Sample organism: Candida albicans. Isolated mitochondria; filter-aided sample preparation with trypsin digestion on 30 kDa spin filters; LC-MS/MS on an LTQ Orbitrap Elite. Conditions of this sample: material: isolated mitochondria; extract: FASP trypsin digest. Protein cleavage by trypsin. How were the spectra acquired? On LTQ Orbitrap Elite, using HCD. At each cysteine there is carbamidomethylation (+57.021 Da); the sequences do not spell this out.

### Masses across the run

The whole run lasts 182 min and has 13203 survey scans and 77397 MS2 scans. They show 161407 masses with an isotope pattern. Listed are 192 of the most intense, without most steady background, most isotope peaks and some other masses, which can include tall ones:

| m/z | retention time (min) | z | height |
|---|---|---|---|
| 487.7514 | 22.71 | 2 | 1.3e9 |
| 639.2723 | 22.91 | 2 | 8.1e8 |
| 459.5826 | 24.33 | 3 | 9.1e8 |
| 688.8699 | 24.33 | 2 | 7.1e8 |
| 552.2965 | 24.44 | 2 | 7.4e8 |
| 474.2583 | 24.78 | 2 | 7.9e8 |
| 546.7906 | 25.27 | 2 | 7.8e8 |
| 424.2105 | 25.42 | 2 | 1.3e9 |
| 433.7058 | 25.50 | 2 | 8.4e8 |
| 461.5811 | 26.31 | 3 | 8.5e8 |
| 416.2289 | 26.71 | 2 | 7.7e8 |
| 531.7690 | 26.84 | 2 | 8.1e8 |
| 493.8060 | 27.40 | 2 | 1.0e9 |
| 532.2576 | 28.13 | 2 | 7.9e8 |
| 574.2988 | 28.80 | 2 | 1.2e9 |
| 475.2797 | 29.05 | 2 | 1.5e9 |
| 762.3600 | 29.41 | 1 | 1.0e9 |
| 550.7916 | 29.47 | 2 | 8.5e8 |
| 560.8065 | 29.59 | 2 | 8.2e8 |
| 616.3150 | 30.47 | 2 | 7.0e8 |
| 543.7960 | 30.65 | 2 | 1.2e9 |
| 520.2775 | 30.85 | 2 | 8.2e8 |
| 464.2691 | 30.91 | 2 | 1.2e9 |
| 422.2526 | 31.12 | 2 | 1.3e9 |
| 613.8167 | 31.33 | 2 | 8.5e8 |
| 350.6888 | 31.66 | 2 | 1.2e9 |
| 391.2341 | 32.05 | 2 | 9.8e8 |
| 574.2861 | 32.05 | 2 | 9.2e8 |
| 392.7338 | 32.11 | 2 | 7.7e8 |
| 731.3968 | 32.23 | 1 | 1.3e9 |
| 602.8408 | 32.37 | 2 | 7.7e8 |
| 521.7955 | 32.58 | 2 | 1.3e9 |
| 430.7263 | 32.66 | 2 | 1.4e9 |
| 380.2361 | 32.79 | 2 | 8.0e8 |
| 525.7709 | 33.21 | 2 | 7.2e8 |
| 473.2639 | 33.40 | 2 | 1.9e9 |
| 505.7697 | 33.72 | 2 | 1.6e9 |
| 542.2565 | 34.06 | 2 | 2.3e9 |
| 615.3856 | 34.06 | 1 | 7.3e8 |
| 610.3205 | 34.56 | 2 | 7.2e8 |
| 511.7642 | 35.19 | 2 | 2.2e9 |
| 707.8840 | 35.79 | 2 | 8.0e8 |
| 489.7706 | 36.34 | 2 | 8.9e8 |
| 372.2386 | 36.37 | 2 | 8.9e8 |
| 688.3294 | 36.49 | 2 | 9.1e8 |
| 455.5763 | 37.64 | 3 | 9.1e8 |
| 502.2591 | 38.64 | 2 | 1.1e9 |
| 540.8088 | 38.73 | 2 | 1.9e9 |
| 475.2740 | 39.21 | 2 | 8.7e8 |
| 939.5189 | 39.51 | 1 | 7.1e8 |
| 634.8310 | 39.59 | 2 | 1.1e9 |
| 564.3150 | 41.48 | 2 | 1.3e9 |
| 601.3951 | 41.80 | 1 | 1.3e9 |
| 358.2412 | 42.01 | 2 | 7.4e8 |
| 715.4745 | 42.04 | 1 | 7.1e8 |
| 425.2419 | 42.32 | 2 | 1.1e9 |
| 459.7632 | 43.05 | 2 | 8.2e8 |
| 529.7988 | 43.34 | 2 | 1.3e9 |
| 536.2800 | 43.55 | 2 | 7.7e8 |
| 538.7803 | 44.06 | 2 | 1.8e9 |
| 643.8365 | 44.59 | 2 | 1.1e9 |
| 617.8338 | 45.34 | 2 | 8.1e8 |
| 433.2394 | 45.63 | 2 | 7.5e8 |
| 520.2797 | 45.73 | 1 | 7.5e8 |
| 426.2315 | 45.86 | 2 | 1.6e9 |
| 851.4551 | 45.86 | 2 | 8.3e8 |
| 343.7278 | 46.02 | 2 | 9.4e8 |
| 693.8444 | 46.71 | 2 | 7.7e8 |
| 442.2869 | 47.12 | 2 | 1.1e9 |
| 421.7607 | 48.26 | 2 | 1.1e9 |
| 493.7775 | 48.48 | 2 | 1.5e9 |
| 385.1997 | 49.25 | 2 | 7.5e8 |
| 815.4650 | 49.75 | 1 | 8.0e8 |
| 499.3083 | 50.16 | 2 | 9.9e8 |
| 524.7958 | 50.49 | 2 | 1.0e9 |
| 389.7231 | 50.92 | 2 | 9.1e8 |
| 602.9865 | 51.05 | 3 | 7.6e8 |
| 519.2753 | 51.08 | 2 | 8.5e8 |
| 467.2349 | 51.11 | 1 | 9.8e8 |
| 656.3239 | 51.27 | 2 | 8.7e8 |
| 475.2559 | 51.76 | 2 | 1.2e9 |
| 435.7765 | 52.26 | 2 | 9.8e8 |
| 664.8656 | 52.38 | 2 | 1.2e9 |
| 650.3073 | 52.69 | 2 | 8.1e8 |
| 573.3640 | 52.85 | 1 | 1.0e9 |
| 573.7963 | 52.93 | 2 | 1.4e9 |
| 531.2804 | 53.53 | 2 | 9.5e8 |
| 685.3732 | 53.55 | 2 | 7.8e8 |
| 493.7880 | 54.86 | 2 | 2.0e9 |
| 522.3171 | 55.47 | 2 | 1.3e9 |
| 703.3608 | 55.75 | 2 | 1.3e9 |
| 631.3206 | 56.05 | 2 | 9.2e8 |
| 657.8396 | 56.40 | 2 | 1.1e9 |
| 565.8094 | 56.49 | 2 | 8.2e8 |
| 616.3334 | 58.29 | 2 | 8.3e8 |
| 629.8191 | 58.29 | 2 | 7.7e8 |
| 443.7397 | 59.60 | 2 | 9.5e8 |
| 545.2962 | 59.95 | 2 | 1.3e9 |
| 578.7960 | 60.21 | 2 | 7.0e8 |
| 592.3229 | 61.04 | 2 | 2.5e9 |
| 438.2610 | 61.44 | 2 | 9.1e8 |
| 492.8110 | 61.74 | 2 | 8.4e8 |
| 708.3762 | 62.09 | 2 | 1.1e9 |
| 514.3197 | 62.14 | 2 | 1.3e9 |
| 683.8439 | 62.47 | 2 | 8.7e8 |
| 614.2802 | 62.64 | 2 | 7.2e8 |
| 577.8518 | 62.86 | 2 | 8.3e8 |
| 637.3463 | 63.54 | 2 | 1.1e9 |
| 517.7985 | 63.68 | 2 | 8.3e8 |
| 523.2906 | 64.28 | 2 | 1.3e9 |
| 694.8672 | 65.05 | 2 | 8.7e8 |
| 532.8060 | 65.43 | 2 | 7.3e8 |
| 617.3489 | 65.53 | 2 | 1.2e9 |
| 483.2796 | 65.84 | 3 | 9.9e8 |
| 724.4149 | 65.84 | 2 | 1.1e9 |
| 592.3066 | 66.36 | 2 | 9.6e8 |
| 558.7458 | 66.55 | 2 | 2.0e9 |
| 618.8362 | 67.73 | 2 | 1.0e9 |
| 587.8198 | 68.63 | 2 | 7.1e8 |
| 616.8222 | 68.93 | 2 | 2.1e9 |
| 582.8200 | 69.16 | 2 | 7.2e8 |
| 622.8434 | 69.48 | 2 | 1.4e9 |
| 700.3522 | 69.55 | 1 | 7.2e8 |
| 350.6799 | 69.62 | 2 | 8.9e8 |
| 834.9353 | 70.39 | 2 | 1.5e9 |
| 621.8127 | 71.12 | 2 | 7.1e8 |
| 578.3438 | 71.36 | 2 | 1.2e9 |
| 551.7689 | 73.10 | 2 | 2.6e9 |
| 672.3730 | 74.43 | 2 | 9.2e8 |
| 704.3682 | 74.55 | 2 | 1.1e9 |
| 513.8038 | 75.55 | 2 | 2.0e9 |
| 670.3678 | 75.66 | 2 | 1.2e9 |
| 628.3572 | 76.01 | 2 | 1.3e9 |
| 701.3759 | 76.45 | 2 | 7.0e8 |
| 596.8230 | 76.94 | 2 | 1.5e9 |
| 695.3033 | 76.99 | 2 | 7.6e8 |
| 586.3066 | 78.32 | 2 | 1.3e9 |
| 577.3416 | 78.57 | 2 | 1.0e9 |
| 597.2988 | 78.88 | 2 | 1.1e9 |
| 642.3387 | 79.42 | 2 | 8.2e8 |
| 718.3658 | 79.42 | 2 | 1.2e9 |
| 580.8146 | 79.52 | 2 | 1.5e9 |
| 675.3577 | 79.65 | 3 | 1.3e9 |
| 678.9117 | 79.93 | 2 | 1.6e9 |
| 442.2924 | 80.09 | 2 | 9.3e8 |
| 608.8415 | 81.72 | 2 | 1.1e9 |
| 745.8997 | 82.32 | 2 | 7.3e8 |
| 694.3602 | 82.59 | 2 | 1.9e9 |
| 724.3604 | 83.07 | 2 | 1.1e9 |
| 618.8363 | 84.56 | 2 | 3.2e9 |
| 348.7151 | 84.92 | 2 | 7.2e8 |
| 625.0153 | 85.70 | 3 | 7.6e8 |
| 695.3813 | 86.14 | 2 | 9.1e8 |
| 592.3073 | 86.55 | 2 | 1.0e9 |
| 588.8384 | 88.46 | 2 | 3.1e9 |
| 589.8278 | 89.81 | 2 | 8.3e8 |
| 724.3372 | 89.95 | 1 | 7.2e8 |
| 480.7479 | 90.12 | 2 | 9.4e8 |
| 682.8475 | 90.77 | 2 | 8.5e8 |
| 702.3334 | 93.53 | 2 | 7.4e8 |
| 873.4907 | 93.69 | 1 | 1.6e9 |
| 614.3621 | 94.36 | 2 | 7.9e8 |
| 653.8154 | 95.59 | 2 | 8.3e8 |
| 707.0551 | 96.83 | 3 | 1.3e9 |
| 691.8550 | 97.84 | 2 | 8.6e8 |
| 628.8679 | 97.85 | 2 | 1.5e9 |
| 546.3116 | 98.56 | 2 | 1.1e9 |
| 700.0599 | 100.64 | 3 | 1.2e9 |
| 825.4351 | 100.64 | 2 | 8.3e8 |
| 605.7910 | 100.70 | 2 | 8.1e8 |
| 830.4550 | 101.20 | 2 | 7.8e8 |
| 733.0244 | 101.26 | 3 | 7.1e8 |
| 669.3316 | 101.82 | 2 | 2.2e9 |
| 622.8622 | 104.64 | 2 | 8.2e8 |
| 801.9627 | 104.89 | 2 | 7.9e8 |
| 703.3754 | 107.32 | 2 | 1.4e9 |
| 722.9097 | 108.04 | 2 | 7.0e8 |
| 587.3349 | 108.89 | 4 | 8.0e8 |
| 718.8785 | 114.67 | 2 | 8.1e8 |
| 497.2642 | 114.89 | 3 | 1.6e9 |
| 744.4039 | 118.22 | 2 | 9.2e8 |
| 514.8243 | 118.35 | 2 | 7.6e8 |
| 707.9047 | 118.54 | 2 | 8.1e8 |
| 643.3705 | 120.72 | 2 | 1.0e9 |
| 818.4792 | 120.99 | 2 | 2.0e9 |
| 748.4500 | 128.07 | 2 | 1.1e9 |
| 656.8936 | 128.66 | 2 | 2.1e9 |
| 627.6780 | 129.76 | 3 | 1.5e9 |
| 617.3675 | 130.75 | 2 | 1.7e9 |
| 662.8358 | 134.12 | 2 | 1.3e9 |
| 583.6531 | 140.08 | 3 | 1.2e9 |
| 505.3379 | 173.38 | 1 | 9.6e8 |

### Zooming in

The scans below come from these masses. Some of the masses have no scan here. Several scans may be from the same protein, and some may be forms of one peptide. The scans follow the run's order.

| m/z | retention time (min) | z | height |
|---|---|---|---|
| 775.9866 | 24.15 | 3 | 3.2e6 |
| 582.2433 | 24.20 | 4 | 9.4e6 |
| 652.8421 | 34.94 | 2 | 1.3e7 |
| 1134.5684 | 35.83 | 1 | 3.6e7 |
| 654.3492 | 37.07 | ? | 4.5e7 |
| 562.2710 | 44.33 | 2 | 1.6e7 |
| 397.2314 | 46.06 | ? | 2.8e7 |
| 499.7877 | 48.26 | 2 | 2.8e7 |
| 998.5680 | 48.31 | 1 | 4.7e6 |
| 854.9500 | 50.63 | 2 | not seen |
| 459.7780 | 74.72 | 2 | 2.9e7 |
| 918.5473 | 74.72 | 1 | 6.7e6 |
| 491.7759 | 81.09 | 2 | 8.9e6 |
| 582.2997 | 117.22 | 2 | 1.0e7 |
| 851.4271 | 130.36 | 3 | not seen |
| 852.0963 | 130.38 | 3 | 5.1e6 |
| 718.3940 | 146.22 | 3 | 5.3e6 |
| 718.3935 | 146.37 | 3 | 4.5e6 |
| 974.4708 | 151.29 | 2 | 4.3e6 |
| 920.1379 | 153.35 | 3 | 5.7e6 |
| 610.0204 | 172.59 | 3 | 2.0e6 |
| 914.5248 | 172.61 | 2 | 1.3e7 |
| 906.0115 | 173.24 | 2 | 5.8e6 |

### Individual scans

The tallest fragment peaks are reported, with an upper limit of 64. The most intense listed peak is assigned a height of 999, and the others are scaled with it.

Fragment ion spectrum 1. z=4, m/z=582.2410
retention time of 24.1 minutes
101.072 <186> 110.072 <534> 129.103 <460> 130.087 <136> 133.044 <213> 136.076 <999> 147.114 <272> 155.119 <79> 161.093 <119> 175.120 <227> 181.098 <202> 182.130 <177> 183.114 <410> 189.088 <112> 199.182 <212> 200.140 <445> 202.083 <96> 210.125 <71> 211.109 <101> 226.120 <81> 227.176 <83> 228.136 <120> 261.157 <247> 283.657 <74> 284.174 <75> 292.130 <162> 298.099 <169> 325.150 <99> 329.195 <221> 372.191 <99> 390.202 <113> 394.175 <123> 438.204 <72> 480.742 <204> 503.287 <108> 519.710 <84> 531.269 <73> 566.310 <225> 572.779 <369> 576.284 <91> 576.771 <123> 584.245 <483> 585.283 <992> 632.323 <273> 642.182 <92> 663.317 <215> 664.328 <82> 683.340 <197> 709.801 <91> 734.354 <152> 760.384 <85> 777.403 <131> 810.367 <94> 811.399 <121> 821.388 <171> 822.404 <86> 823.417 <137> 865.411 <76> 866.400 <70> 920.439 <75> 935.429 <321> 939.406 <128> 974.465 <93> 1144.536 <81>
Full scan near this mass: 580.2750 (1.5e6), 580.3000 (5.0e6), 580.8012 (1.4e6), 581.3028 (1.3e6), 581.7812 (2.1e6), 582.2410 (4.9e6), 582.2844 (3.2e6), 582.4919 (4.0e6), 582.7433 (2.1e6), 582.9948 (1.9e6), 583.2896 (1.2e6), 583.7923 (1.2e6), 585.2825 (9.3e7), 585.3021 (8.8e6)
Labelled peaks: Imm-Q 101.072, Imm-H 110.072, y1-H2O 129.103, y1-NH3 130.087, Imm-C(cam) 133.044, Imm-Y 136.076, y1 147.114, y5²⁺ 283.657, y2 284.174, b2 292.130, y8-NH3²⁺ 438.204, y5 566.310, y6-NH3 663.317, y12²⁺ 709.801, y7-NH3 760.384, y7 777.403
Candidates, best first:
- YQDNQCVDNCHDPNPANHK [0.90]

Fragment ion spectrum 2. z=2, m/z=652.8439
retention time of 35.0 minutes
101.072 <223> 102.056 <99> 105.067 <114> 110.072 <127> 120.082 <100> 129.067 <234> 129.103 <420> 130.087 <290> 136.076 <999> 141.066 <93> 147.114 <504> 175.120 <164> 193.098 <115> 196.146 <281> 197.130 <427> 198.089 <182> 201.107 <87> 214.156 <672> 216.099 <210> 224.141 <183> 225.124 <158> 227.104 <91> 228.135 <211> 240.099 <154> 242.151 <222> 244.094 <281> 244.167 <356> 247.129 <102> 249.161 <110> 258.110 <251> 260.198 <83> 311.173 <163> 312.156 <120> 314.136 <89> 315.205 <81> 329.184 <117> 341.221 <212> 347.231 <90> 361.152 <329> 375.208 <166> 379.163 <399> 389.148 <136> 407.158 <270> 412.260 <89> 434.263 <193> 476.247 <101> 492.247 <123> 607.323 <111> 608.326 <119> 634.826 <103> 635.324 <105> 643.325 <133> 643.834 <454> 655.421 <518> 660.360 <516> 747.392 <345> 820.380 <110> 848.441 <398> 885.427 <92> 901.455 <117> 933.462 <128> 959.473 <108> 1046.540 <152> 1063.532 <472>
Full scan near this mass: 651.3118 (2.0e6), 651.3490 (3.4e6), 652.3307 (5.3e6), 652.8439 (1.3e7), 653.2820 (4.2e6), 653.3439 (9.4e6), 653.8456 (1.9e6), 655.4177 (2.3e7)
Labelled peaks: a1 101.072, Imm-E 102.056, y1-H2O 129.103, y1-NH3 130.087, y1 147.114, a2 214.156, b2-H2O 224.141, b2-NH3 225.124, b2 242.151, y2 260.198, b3-H2O 311.173, b3-NH3 312.156, int SPE 314.136, b3 329.184, y3 347.231, y4 434.263, parent-H2O²⁺ 643.834, y6 660.360, y7 747.392, y8 848.441, y9-NH3 959.473, y10 1063.532
Candidates, best first:
- QLSQTSPESSIK [0.99]

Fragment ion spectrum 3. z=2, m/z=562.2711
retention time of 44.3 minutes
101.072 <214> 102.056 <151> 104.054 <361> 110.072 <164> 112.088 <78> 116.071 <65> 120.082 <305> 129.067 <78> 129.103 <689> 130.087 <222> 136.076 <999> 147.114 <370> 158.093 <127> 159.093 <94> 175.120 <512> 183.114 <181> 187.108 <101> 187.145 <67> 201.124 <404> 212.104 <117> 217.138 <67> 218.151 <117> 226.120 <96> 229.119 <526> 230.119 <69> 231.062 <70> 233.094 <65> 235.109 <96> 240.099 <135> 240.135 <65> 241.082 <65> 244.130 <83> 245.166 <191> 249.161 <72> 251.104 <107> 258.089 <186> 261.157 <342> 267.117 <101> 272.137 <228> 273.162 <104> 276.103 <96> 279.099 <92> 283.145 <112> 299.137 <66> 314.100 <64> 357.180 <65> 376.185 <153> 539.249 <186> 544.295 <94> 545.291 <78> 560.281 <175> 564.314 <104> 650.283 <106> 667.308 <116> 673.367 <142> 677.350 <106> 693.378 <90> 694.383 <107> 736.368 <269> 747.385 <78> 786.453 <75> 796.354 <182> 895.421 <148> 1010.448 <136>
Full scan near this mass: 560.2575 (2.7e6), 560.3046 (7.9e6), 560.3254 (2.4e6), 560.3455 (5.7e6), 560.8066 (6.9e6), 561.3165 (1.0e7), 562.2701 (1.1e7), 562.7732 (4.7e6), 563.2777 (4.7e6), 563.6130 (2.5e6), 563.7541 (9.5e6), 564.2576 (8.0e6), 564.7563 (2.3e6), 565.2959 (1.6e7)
Labelled peaks: Imm-Q 101.072, Imm-E 102.056, y1-H2O 129.103, y1-NH3 130.087, Imm-Y 136.076, y1 147.114, a2 201.124, b2 229.119, y2-NH3 244.130, y2 261.157, int VEQ 357.180, y3 376.185, y4 539.249, y5-NH3 650.283, y5 667.308, y6 796.354, y7 895.421, y8 1010.448
Candidates, best first:
- LDVEQYDNK [0.99]

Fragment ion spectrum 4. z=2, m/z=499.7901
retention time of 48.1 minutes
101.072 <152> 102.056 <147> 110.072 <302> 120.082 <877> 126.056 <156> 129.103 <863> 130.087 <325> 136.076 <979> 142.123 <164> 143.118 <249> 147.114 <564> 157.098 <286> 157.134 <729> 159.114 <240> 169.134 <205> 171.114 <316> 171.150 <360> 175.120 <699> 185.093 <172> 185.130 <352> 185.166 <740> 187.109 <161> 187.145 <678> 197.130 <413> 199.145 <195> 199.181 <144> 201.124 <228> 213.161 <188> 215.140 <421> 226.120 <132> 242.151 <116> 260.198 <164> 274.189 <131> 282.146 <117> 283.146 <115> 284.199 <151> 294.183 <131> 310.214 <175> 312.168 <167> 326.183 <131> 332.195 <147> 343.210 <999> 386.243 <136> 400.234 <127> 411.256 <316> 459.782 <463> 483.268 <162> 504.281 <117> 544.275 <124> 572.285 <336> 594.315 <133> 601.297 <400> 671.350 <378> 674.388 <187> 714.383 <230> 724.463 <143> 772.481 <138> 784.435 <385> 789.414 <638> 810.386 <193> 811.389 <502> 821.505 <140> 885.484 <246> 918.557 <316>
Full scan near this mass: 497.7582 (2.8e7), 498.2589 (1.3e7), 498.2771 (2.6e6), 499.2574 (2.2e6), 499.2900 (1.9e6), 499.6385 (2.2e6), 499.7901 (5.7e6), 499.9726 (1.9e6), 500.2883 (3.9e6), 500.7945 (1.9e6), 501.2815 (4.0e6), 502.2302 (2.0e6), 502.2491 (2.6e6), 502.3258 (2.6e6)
Labelled peaks: y1 175.120, a2 187.145, b2-H2O 197.130, b2 215.140, b3-H2O 310.214, y3-NH3 326.183, y3 343.210, y5 572.285, y6 671.350, y7 784.435, y8 885.484
Candidates, best first:
- ITLVNDPAR [0.99]

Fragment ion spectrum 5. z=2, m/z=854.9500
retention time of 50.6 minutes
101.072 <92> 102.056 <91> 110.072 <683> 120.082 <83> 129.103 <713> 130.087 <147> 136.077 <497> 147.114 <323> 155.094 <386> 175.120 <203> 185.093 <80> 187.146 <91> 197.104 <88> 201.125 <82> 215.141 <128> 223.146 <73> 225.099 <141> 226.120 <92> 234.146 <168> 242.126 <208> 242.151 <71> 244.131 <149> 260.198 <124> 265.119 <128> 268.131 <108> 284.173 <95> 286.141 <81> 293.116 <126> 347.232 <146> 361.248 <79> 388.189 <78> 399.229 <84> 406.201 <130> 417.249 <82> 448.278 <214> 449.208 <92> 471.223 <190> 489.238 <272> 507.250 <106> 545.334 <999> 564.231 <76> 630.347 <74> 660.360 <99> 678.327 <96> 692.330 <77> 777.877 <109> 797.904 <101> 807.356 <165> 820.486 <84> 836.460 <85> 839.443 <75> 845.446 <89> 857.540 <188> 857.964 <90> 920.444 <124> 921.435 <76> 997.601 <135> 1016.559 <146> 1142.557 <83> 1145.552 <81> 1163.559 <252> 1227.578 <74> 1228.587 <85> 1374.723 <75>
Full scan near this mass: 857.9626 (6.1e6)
Labelled peaks: y1-H2O 129.103, y1-NH3 130.087, Imm-Y 136.077, y1 147.114, y2 260.198, int PST-H2O 268.131, int PST 286.141, y3 361.248, int PSTL 399.229, y4 448.278, b4 449.208, y5 545.334, b5 564.231, y11²⁺ 630.347, y6 660.360, b6 692.330, y14²⁺ 797.904, b7 807.356, parent-H2O²⁺ 845.446, b8 920.444, y9 1016.559, b10-H2O 1145.552, b10 1163.559, y12 1374.723
Candidates, best first:
- IGYDDKDIKDPSTLK at M+1 [0.99]

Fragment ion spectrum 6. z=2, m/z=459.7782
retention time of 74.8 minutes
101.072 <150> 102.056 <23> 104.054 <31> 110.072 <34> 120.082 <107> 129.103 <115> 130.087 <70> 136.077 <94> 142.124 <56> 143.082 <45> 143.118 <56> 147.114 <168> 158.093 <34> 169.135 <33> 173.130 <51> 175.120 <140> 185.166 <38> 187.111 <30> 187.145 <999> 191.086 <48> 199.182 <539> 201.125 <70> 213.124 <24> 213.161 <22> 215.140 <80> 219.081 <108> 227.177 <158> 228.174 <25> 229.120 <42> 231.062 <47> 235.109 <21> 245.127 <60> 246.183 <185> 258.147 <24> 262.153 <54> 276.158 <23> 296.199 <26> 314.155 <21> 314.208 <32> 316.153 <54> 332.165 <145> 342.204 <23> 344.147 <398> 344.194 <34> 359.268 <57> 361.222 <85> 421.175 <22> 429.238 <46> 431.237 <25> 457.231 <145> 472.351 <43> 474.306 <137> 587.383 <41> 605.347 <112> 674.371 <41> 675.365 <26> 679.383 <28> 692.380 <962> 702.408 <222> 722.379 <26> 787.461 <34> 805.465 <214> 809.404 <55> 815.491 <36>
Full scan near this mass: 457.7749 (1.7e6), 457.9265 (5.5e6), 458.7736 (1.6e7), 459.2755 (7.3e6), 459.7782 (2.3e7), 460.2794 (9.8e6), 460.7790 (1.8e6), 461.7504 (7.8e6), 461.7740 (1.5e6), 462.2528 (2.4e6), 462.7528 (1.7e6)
Labelled peaks: Imm-M 104.054, y1-NH3 158.093, y1 175.120, a2 199.182, b2 227.177, y2-NH3 245.127, y2 262.153, b3-H2O 296.199, int LSM-H2O 314.155, b3 314.208, int LSM 332.165, y3-NH3 344.194, y3 361.222, int SMLV 431.237, y4 474.306, y5 605.347, y6-H2O 674.371, y6 692.380, y7-H2O 787.461, y7 805.465
Candidates, best first:
- ILSMLVSR [0.99]
Looks chimeric with: TLDDLIVK, 2+, precursor 458.77. Ions: y1 147.114, b2 215.140, y2 246.183, y3 359.268, y4 472.351, y5 587.383, y6 702.408, y7 815.491

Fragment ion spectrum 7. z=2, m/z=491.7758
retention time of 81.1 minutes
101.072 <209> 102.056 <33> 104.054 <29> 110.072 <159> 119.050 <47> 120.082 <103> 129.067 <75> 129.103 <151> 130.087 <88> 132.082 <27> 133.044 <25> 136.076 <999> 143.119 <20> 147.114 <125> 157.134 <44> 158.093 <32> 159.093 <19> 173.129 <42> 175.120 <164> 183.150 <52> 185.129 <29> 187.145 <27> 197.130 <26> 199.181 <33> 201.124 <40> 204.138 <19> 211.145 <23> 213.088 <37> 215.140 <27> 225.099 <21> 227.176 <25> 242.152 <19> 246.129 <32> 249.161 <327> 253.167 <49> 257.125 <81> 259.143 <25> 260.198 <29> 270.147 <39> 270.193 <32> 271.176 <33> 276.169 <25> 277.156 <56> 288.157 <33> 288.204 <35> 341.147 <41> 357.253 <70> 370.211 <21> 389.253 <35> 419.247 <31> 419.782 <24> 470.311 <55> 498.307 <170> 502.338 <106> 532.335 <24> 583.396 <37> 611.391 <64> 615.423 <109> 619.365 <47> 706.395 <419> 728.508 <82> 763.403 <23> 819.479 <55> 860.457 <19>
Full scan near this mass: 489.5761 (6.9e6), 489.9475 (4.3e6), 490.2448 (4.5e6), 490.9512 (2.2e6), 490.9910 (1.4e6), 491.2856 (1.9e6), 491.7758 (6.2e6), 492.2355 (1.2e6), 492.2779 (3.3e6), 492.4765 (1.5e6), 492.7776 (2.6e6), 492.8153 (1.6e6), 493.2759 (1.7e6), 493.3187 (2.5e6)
Labelled peaks: Imm-M 104.054, Imm-Y 136.076, y1-NH3 158.093, int LS-CO 173.129, y1 175.120, int LS 201.124, a2 249.161, b2-H2O 259.143, int LSS-H2O 270.147, y2-NH3 271.176, b2 277.156, int LSS 288.157, y2 288.204, y3 419.247, y4 532.335, y5 619.365, y6 706.395, y7 819.479
Candidates, best first:
- YLSSLMLR [0.99]
Looks chimeric with: IRVELPDQYPIK, 3+, precursor 490.95. Ions: y1 147.114, y2 260.198, b2 270.193, y3 357.253, b4 498.307, b5 611.391, y6 763.403, y7 860.457

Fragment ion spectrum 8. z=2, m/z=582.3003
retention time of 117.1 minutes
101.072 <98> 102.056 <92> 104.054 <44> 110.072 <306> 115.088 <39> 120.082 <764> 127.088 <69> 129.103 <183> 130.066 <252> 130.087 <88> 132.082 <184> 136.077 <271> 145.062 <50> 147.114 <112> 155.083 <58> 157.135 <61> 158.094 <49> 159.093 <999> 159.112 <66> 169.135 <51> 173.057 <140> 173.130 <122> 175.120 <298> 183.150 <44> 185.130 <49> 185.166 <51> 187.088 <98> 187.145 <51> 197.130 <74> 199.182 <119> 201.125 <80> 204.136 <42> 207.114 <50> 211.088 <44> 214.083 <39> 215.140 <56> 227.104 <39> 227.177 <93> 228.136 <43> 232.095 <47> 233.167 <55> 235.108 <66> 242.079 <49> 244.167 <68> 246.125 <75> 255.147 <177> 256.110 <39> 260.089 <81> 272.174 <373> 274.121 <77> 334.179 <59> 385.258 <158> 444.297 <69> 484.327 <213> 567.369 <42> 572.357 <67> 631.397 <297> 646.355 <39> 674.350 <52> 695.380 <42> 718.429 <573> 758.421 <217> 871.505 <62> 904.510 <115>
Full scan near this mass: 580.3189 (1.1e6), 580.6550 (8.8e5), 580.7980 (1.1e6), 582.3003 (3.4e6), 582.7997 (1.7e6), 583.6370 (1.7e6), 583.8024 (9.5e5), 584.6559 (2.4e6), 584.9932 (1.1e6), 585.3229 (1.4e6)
Labelled peaks: Imm-F 120.082, a2 145.062, y1-NH3 158.094, Imm-W 159.093, b2 173.057, y1 175.120, int SF-CO 207.114, a3 232.095, int SF 235.108, b3-H2O 242.079, int SW-CO 246.125, y2-NH3 255.147, int SW-H2O 256.110, b3 260.089, y2 272.174, int SW 274.121, int SFV 334.179, y3 385.258, y4 484.327, y5 631.397, y6 718.429, y7 904.510
Candidates, best first:
- DGSWSFVIPR [0.99]

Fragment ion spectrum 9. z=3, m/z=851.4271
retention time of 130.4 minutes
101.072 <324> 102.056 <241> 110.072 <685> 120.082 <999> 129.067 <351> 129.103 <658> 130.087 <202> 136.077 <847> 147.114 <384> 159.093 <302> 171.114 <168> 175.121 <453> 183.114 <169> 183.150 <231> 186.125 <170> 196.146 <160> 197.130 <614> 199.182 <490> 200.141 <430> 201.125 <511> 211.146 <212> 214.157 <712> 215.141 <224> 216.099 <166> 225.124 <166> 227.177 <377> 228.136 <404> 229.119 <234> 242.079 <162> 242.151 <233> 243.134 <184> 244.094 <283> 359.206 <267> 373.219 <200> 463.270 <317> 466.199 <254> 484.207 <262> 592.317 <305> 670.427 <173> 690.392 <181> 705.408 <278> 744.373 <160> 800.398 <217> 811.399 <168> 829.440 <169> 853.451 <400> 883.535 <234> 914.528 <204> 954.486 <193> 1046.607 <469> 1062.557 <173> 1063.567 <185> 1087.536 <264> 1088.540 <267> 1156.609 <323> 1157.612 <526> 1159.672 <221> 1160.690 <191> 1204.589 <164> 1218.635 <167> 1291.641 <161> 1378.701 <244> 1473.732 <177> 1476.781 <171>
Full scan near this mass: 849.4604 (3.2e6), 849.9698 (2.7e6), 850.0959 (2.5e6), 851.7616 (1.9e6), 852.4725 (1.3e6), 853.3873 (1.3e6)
Labelled peaks: a1 101.072, Imm-E 102.056, Imm-F 120.082, y1-H2O 129.103, y1-NH3 130.087, y1 147.114, a2 214.157, b2-NH3 225.124, b2 242.151, y4 463.270, b5-NH3 484.207, y5 592.317, y6 705.408, b7-NH3 744.373, b8-H2O 800.398, y14²⁺ 811.399, y12 1378.701
Candidates, best first:
- QIGDSFLGINESDTEQLIEMGKK [0.90]

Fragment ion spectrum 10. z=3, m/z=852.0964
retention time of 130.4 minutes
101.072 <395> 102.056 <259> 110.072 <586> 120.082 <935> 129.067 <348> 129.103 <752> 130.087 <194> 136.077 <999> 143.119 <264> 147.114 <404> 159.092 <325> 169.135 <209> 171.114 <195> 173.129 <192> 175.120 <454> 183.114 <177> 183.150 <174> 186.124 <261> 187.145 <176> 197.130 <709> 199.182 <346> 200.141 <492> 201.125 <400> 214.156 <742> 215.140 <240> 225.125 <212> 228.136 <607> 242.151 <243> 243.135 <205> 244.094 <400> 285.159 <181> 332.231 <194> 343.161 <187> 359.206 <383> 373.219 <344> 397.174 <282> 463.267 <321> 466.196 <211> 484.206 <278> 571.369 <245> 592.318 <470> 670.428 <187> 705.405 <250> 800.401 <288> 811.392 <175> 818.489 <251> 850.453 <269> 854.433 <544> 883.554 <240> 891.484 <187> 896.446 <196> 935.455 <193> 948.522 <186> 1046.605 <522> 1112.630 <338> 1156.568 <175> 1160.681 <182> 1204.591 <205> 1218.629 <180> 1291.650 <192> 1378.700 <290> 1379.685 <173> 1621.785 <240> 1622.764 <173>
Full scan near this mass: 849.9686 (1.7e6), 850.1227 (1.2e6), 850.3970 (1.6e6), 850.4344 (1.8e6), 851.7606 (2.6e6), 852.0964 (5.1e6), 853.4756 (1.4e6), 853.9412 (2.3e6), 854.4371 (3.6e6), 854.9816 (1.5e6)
Labelled peaks: a1 101.072, Imm-E 102.056, Imm-F 120.082, y1-H2O 129.103, y1-NH3 130.087, y1 147.114, a2 214.156, b2-NH3 225.125, b2 242.151, int GIN 285.159, y3 332.231, b4-NH3 397.174, y4 463.267, b5-NH3 484.206, y5 592.318, y6 705.405, b8-H2O 800.401, y14²⁺ 811.392, y7 818.489, y16²⁺ 896.446, b11-H2O 1156.568, y11 1291.650, y12 1378.700, y14 1621.785
Candidates, best first:
- QIGDSFLGINESDTEQLIEMGKK at M+2 [0.99]

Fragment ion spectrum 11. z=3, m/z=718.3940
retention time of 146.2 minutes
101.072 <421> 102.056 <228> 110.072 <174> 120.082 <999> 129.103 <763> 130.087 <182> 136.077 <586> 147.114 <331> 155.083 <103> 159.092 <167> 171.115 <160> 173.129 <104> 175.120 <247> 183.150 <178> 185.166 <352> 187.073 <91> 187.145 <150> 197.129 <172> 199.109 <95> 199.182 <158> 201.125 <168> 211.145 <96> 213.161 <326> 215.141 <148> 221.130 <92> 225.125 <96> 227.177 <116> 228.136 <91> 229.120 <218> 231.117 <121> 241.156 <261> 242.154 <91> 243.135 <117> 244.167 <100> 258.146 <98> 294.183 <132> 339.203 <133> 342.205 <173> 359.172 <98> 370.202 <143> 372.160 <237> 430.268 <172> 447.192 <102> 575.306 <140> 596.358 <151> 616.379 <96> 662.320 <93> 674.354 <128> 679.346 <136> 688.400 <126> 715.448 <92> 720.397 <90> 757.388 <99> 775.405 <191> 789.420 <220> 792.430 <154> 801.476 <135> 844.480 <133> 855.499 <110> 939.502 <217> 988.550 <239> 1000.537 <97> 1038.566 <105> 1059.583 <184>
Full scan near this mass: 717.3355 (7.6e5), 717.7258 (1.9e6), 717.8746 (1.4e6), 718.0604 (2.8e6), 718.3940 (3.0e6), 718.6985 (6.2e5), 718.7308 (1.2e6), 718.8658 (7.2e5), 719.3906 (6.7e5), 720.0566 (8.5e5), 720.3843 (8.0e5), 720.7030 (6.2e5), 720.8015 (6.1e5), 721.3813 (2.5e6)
Labelled peaks: Imm-E 102.056, y1-H2O 129.103, y1-NH3 130.087, y1 147.114, a2 185.166, b2 213.161, b3 342.205, y5 575.306, y7 801.476
Candidates, best first:
- LVEVIDAEPTGEVLLDEALK [0.90]

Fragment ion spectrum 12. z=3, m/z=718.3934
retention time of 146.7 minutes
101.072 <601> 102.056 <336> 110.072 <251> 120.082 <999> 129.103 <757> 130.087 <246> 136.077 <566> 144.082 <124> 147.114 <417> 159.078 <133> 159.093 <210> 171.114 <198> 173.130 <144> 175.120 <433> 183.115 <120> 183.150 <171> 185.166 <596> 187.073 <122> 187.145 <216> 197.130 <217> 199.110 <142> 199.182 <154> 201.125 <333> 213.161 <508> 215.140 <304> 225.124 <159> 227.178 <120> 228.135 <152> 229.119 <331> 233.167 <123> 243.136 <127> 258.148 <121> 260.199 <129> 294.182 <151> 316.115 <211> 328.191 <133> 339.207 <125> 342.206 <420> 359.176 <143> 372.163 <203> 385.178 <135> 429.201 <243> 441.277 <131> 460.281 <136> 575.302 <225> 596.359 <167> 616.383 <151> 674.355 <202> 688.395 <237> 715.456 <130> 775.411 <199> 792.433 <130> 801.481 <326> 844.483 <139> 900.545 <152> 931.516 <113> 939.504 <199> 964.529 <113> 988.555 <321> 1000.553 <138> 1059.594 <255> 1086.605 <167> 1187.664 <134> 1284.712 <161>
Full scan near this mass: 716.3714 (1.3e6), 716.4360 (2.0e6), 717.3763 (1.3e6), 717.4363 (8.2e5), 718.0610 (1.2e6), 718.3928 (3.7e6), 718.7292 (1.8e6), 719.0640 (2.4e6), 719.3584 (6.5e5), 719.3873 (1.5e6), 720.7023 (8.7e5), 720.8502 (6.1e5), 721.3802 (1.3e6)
Same precursor as scan 11. Shared peaks include scan 11's b2, b3, y1, y5 and y7.
Labelled peaks: Imm-E 102.056, y1-H2O 129.103, y1-NH3 130.087, y1 147.114, a2 185.166, b2 213.161, y2 260.199, int DAE 316.115, int VEV 328.191, b3 342.206, int EPTG 385.178, int IDAE 429.201, b4 441.277, y4 460.281, y5 575.302, y6 688.395, y7 801.481, y8 900.545, y10 1086.605, y11 1187.664, y12 1284.712
Candidates, best first:
- LVEVIDAEPTGEVLLDEALK [0.99]

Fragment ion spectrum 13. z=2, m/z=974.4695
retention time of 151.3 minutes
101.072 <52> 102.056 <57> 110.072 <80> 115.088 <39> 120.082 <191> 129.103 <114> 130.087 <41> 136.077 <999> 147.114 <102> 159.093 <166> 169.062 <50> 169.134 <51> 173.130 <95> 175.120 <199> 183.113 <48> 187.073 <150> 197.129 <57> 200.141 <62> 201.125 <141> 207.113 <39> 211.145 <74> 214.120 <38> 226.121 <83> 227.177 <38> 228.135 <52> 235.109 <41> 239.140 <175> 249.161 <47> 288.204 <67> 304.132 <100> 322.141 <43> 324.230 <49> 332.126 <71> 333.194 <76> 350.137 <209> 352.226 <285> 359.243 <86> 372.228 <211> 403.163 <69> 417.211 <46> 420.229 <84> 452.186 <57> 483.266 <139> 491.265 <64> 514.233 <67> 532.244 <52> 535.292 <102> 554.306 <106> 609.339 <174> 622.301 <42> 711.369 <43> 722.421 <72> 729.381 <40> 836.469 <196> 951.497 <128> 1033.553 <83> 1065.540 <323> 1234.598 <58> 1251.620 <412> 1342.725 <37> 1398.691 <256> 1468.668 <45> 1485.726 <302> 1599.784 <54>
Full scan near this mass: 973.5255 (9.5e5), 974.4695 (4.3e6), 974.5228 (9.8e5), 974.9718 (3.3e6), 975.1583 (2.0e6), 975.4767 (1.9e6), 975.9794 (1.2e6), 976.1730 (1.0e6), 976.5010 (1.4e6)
Labelled peaks: a1 102.056, Imm-F 120.082, Imm-Y 136.077, Imm-W 159.093, b2-H2O 169.062, int LS-CO 173.130, y1 175.120, int LS-H2O 183.113, b2 187.073, int NI-CO 200.141, int LS 201.125, int SF-CO 207.113, int NI 228.135, int SF 235.109, y2 288.204, a3 322.141, b3-H2O 332.126, b3 350.137, y3 359.243, b5-H2O 532.244, y5 609.339, y6 722.421, y7 836.469, y8 951.497, y9 1065.540, y10-NH3 1234.598, y10 1251.620, y11 1398.691, y12 1485.726
Candidates, best first:
- EGYLSFWNDNISYALR [0.99]

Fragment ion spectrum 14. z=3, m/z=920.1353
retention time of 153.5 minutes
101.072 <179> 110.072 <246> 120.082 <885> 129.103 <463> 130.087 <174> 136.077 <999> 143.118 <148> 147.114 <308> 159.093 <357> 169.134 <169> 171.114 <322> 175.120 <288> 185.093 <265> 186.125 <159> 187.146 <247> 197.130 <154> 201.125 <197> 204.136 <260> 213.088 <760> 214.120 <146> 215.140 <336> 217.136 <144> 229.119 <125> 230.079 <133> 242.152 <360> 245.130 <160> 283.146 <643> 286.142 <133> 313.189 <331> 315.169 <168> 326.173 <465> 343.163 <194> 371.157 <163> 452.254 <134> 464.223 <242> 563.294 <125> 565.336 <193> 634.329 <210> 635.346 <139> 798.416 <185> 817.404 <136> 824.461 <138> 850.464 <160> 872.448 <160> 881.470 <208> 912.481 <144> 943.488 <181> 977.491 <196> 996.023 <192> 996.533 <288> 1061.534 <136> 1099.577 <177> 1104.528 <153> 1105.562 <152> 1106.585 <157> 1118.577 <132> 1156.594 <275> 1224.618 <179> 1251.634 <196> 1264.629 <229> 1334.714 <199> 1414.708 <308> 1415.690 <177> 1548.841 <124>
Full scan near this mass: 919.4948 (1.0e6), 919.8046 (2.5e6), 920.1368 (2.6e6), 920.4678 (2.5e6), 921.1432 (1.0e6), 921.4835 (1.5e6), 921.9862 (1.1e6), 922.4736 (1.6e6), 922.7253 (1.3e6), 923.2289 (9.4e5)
Labelled peaks: Imm-Q 101.072, Imm-F 120.082, Imm-Y 136.077, y1 175.120, a2 283.146, int VNV 313.189, int PDL 326.173, int QDV 343.163, y7-H2O²⁺ 452.254, y6 824.461, y15-H2O²⁺ 872.448, y15²⁺ 881.470, y17²⁺ 996.023, y17²⁺ 13C 996.533, y18²⁺ 1061.534, y11 1334.714
Candidates, best first:
- YFPDLMTQDVNVNNGKPFFEILR at M+1 [0.65]

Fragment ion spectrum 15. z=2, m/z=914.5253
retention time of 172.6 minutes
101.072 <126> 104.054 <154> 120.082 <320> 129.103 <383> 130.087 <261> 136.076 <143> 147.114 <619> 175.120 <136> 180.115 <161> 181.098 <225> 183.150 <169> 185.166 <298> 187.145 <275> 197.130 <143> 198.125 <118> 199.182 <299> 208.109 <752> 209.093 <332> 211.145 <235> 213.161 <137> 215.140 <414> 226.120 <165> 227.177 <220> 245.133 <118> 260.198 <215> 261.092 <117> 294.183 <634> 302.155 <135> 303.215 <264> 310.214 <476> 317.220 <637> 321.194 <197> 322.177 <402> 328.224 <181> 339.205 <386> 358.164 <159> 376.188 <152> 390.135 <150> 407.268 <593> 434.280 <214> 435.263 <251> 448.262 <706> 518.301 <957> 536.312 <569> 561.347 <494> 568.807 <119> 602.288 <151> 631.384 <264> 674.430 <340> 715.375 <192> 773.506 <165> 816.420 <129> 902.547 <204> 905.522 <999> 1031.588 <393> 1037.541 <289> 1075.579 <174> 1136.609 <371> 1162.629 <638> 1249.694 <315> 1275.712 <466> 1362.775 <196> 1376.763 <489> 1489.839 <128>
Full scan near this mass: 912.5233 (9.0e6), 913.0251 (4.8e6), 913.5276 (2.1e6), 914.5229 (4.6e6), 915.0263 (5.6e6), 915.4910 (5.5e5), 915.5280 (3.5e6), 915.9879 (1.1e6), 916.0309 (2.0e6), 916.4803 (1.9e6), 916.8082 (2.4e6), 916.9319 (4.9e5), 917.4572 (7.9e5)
Labelled peaks: a1 101.072, Imm-M 104.054, y1-H2O 129.103, y1-NH3 130.087, y1 147.114, int PL-CO 183.150, int VL-CO 185.166, int LT-CO 187.145, int LT-H2O 197.130, a2 198.125, int LL-CO 199.182, b2-H2O 208.109, b2-NH3 209.093, int PL 211.145, int VL 213.161, int LT 215.140, b2 226.120, int LL 227.177, int LM 245.133, y2 260.198, int ME 261.092, int LMG 302.155, int LLT-H2O 310.214, y3 317.220, b3-H2O 321.194, b3-NH3 322.177, int LLT 328.224, b3 339.205, int EEV 358.164, int MEE 390.135, b4-H2O 434.280, b4-NH3 435.263, y4 448.262, b5-NH3 536.312, y5 561.347, y6 674.430, y7 773.506, y8 902.547, parent-H2O²⁺ 905.522, y9 1031.588, b9-H2O 1037.541, b10-H2O 1136.609, y10 1162.629, b11-H2O 1249.694, y11 1275.712, b12-H2O 1362.775, y12 1376.763, y13 1489.839
Candidates, best first:
- QPLLTLMEEVLLMGLK [0.99]

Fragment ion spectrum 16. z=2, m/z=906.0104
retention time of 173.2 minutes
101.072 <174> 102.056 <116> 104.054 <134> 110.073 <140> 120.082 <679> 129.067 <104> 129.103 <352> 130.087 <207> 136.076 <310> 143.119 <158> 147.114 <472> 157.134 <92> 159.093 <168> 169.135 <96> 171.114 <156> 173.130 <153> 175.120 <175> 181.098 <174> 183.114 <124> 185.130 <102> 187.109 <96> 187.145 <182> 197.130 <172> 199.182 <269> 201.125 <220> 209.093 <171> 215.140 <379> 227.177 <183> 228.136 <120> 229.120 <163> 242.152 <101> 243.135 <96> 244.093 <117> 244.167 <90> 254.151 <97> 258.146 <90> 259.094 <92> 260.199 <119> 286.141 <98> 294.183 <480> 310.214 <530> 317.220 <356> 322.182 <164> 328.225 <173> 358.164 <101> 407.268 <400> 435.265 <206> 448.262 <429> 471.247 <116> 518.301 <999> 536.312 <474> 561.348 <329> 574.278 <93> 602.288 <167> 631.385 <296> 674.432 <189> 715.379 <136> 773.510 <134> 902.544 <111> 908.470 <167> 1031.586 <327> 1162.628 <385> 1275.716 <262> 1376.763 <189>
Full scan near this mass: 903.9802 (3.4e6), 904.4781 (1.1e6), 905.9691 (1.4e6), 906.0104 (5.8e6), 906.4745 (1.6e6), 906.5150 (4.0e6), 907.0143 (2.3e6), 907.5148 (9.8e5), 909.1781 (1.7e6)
Compared with scan 15, this peptide measures about 17.03 Da lighter. Recurring here: that scan's y4, y5, y6, y8, y9, y10, y11 and y12. Moved by the same mass: scan 15's b2 to 209.093, b3 to 322.182.
Labelled peaks: Imm-Q 101.072, Imm-E 102.056, Imm-M 104.054, y1-H2O 129.103, y1-NH3 130.087, int GL-CO 143.119, y1 147.114, int GL 171.114, a2 181.098, int LT-CO 187.145, int LT-H2O 197.130, int LL-CO 199.182, int EV-CO 201.125, b2 209.093, int LT 215.140, int LL 227.177, int EV 229.120, int EE 259.094, y2 260.199, a3 294.183, int LLT-H2O 310.214, y3 317.220, b3 322.182, int LLT 328.225, int EEV 358.164, a4 407.268, b4 435.265, y4 448.262, int EEVL 471.247, b5-H2O 518.301, b5 536.312, y5 561.348, b6-H2O 631.385, y6 674.432, y8 902.544, y9 1031.586, y10 1162.628, y11 1275.716, y12 1376.763
Candidates, best first:
- [Gln->pyro-Glu]-QPLLTLMEEVLLMGLK [0.99]

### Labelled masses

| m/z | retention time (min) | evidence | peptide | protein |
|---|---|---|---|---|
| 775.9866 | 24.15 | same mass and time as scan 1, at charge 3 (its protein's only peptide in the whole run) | YQDNQCVDNCHDPNPANHK | Uncharacterized protein (A0A1D8PML3) (rests on one peptide) |
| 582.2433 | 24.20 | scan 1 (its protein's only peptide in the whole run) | YQDNQCVDNCHDPNPANHK | Uncharacterized protein (A0A1D8PML3) (rests on one peptide) |
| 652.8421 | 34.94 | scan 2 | QLSQTSPESSIK | DAO2 |
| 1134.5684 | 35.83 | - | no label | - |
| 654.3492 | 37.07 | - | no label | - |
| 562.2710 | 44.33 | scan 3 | LDVEQYDNK | DAO2 |
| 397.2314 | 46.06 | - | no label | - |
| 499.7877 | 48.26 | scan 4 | ITLVNDPAR | Vacuolar protein sorting-associated protein 74 (A0A1D8PGG5) |
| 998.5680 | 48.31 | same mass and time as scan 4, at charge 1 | ITLVNDPAR | Vacuolar protein sorting-associated protein 74 (A0A1D8PGG5) |
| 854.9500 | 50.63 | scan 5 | IGYDDKDIKDPSTLK at M+1 | Vacuolar protein sorting-associated protein 74 (A0A1D8PGG5) |
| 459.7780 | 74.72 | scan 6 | ILSMLVSR | Vacuolar protein sorting-associated protein 74 (A0A1D8PGG5) |
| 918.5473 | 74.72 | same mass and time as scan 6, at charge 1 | ILSMLVSR | Vacuolar protein sorting-associated protein 74 (A0A1D8PGG5) |
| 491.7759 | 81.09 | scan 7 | YLSSLMLR | CHS3 |
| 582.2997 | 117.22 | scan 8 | DGSWSFVIPR | DAO2 |
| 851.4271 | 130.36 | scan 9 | QIGDSFLGINESDTEQLIEMGKK | DAO2 |
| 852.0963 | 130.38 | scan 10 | QIGDSFLGINESDTEQLIEMGKK at M+2 | DAO2 |
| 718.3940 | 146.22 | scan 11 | LVEVIDAEPTGEVLLDEALK | Vacuolar protein sorting-associated protein 74 (A0A1D8PGG5) |
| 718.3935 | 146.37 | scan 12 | LVEVIDAEPTGEVLLDEALK | Vacuolar protein sorting-associated protein 74 (A0A1D8PGG5) |
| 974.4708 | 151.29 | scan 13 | EGYLSFWNDNISYALR | Vacuolar protein sorting-associated protein 74 (A0A1D8PGG5) |
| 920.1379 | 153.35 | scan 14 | YFPDLMTQDVNVNNGKPFFEILR at M+1 (uncertain) | DAO2, if the peptide is right |
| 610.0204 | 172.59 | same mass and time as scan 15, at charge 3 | QPLLTLMEEVLLMGLK | Vacuolar protein sorting-associated protein 74 (A0A1D8PGG5) |
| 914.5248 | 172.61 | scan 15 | QPLLTLMEEVLLMGLK | Vacuolar protein sorting-associated protein 74 (A0A1D8PGG5) |
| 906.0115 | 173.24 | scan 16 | [Gln->pyro-Glu]-QPLLTLMEEVLLMGLK | Vacuolar protein sorting-associated protein 74 (A0A1D8PGG5) |

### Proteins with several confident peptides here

- Scans 2, 3, 8, 9 and 10: 4 peptides of Dao2p (DAO2, A0A1D8PLT7). These scans cover residues 94-105, 257-266, 279-301 and 339-347 of its 385 residues. Scan 14 may belong here too.
- Scans 4, 5, 6, 11, 12, 13, 15 and 16: 6 peptides of Vacuolar protein sorting-associated protein 74 (CAALFM_C202000WA, A0A1D8PGG5). These scans cover residues 41-71, 74-89, 102-110, 119-138 and 217-224 of its 340 residues.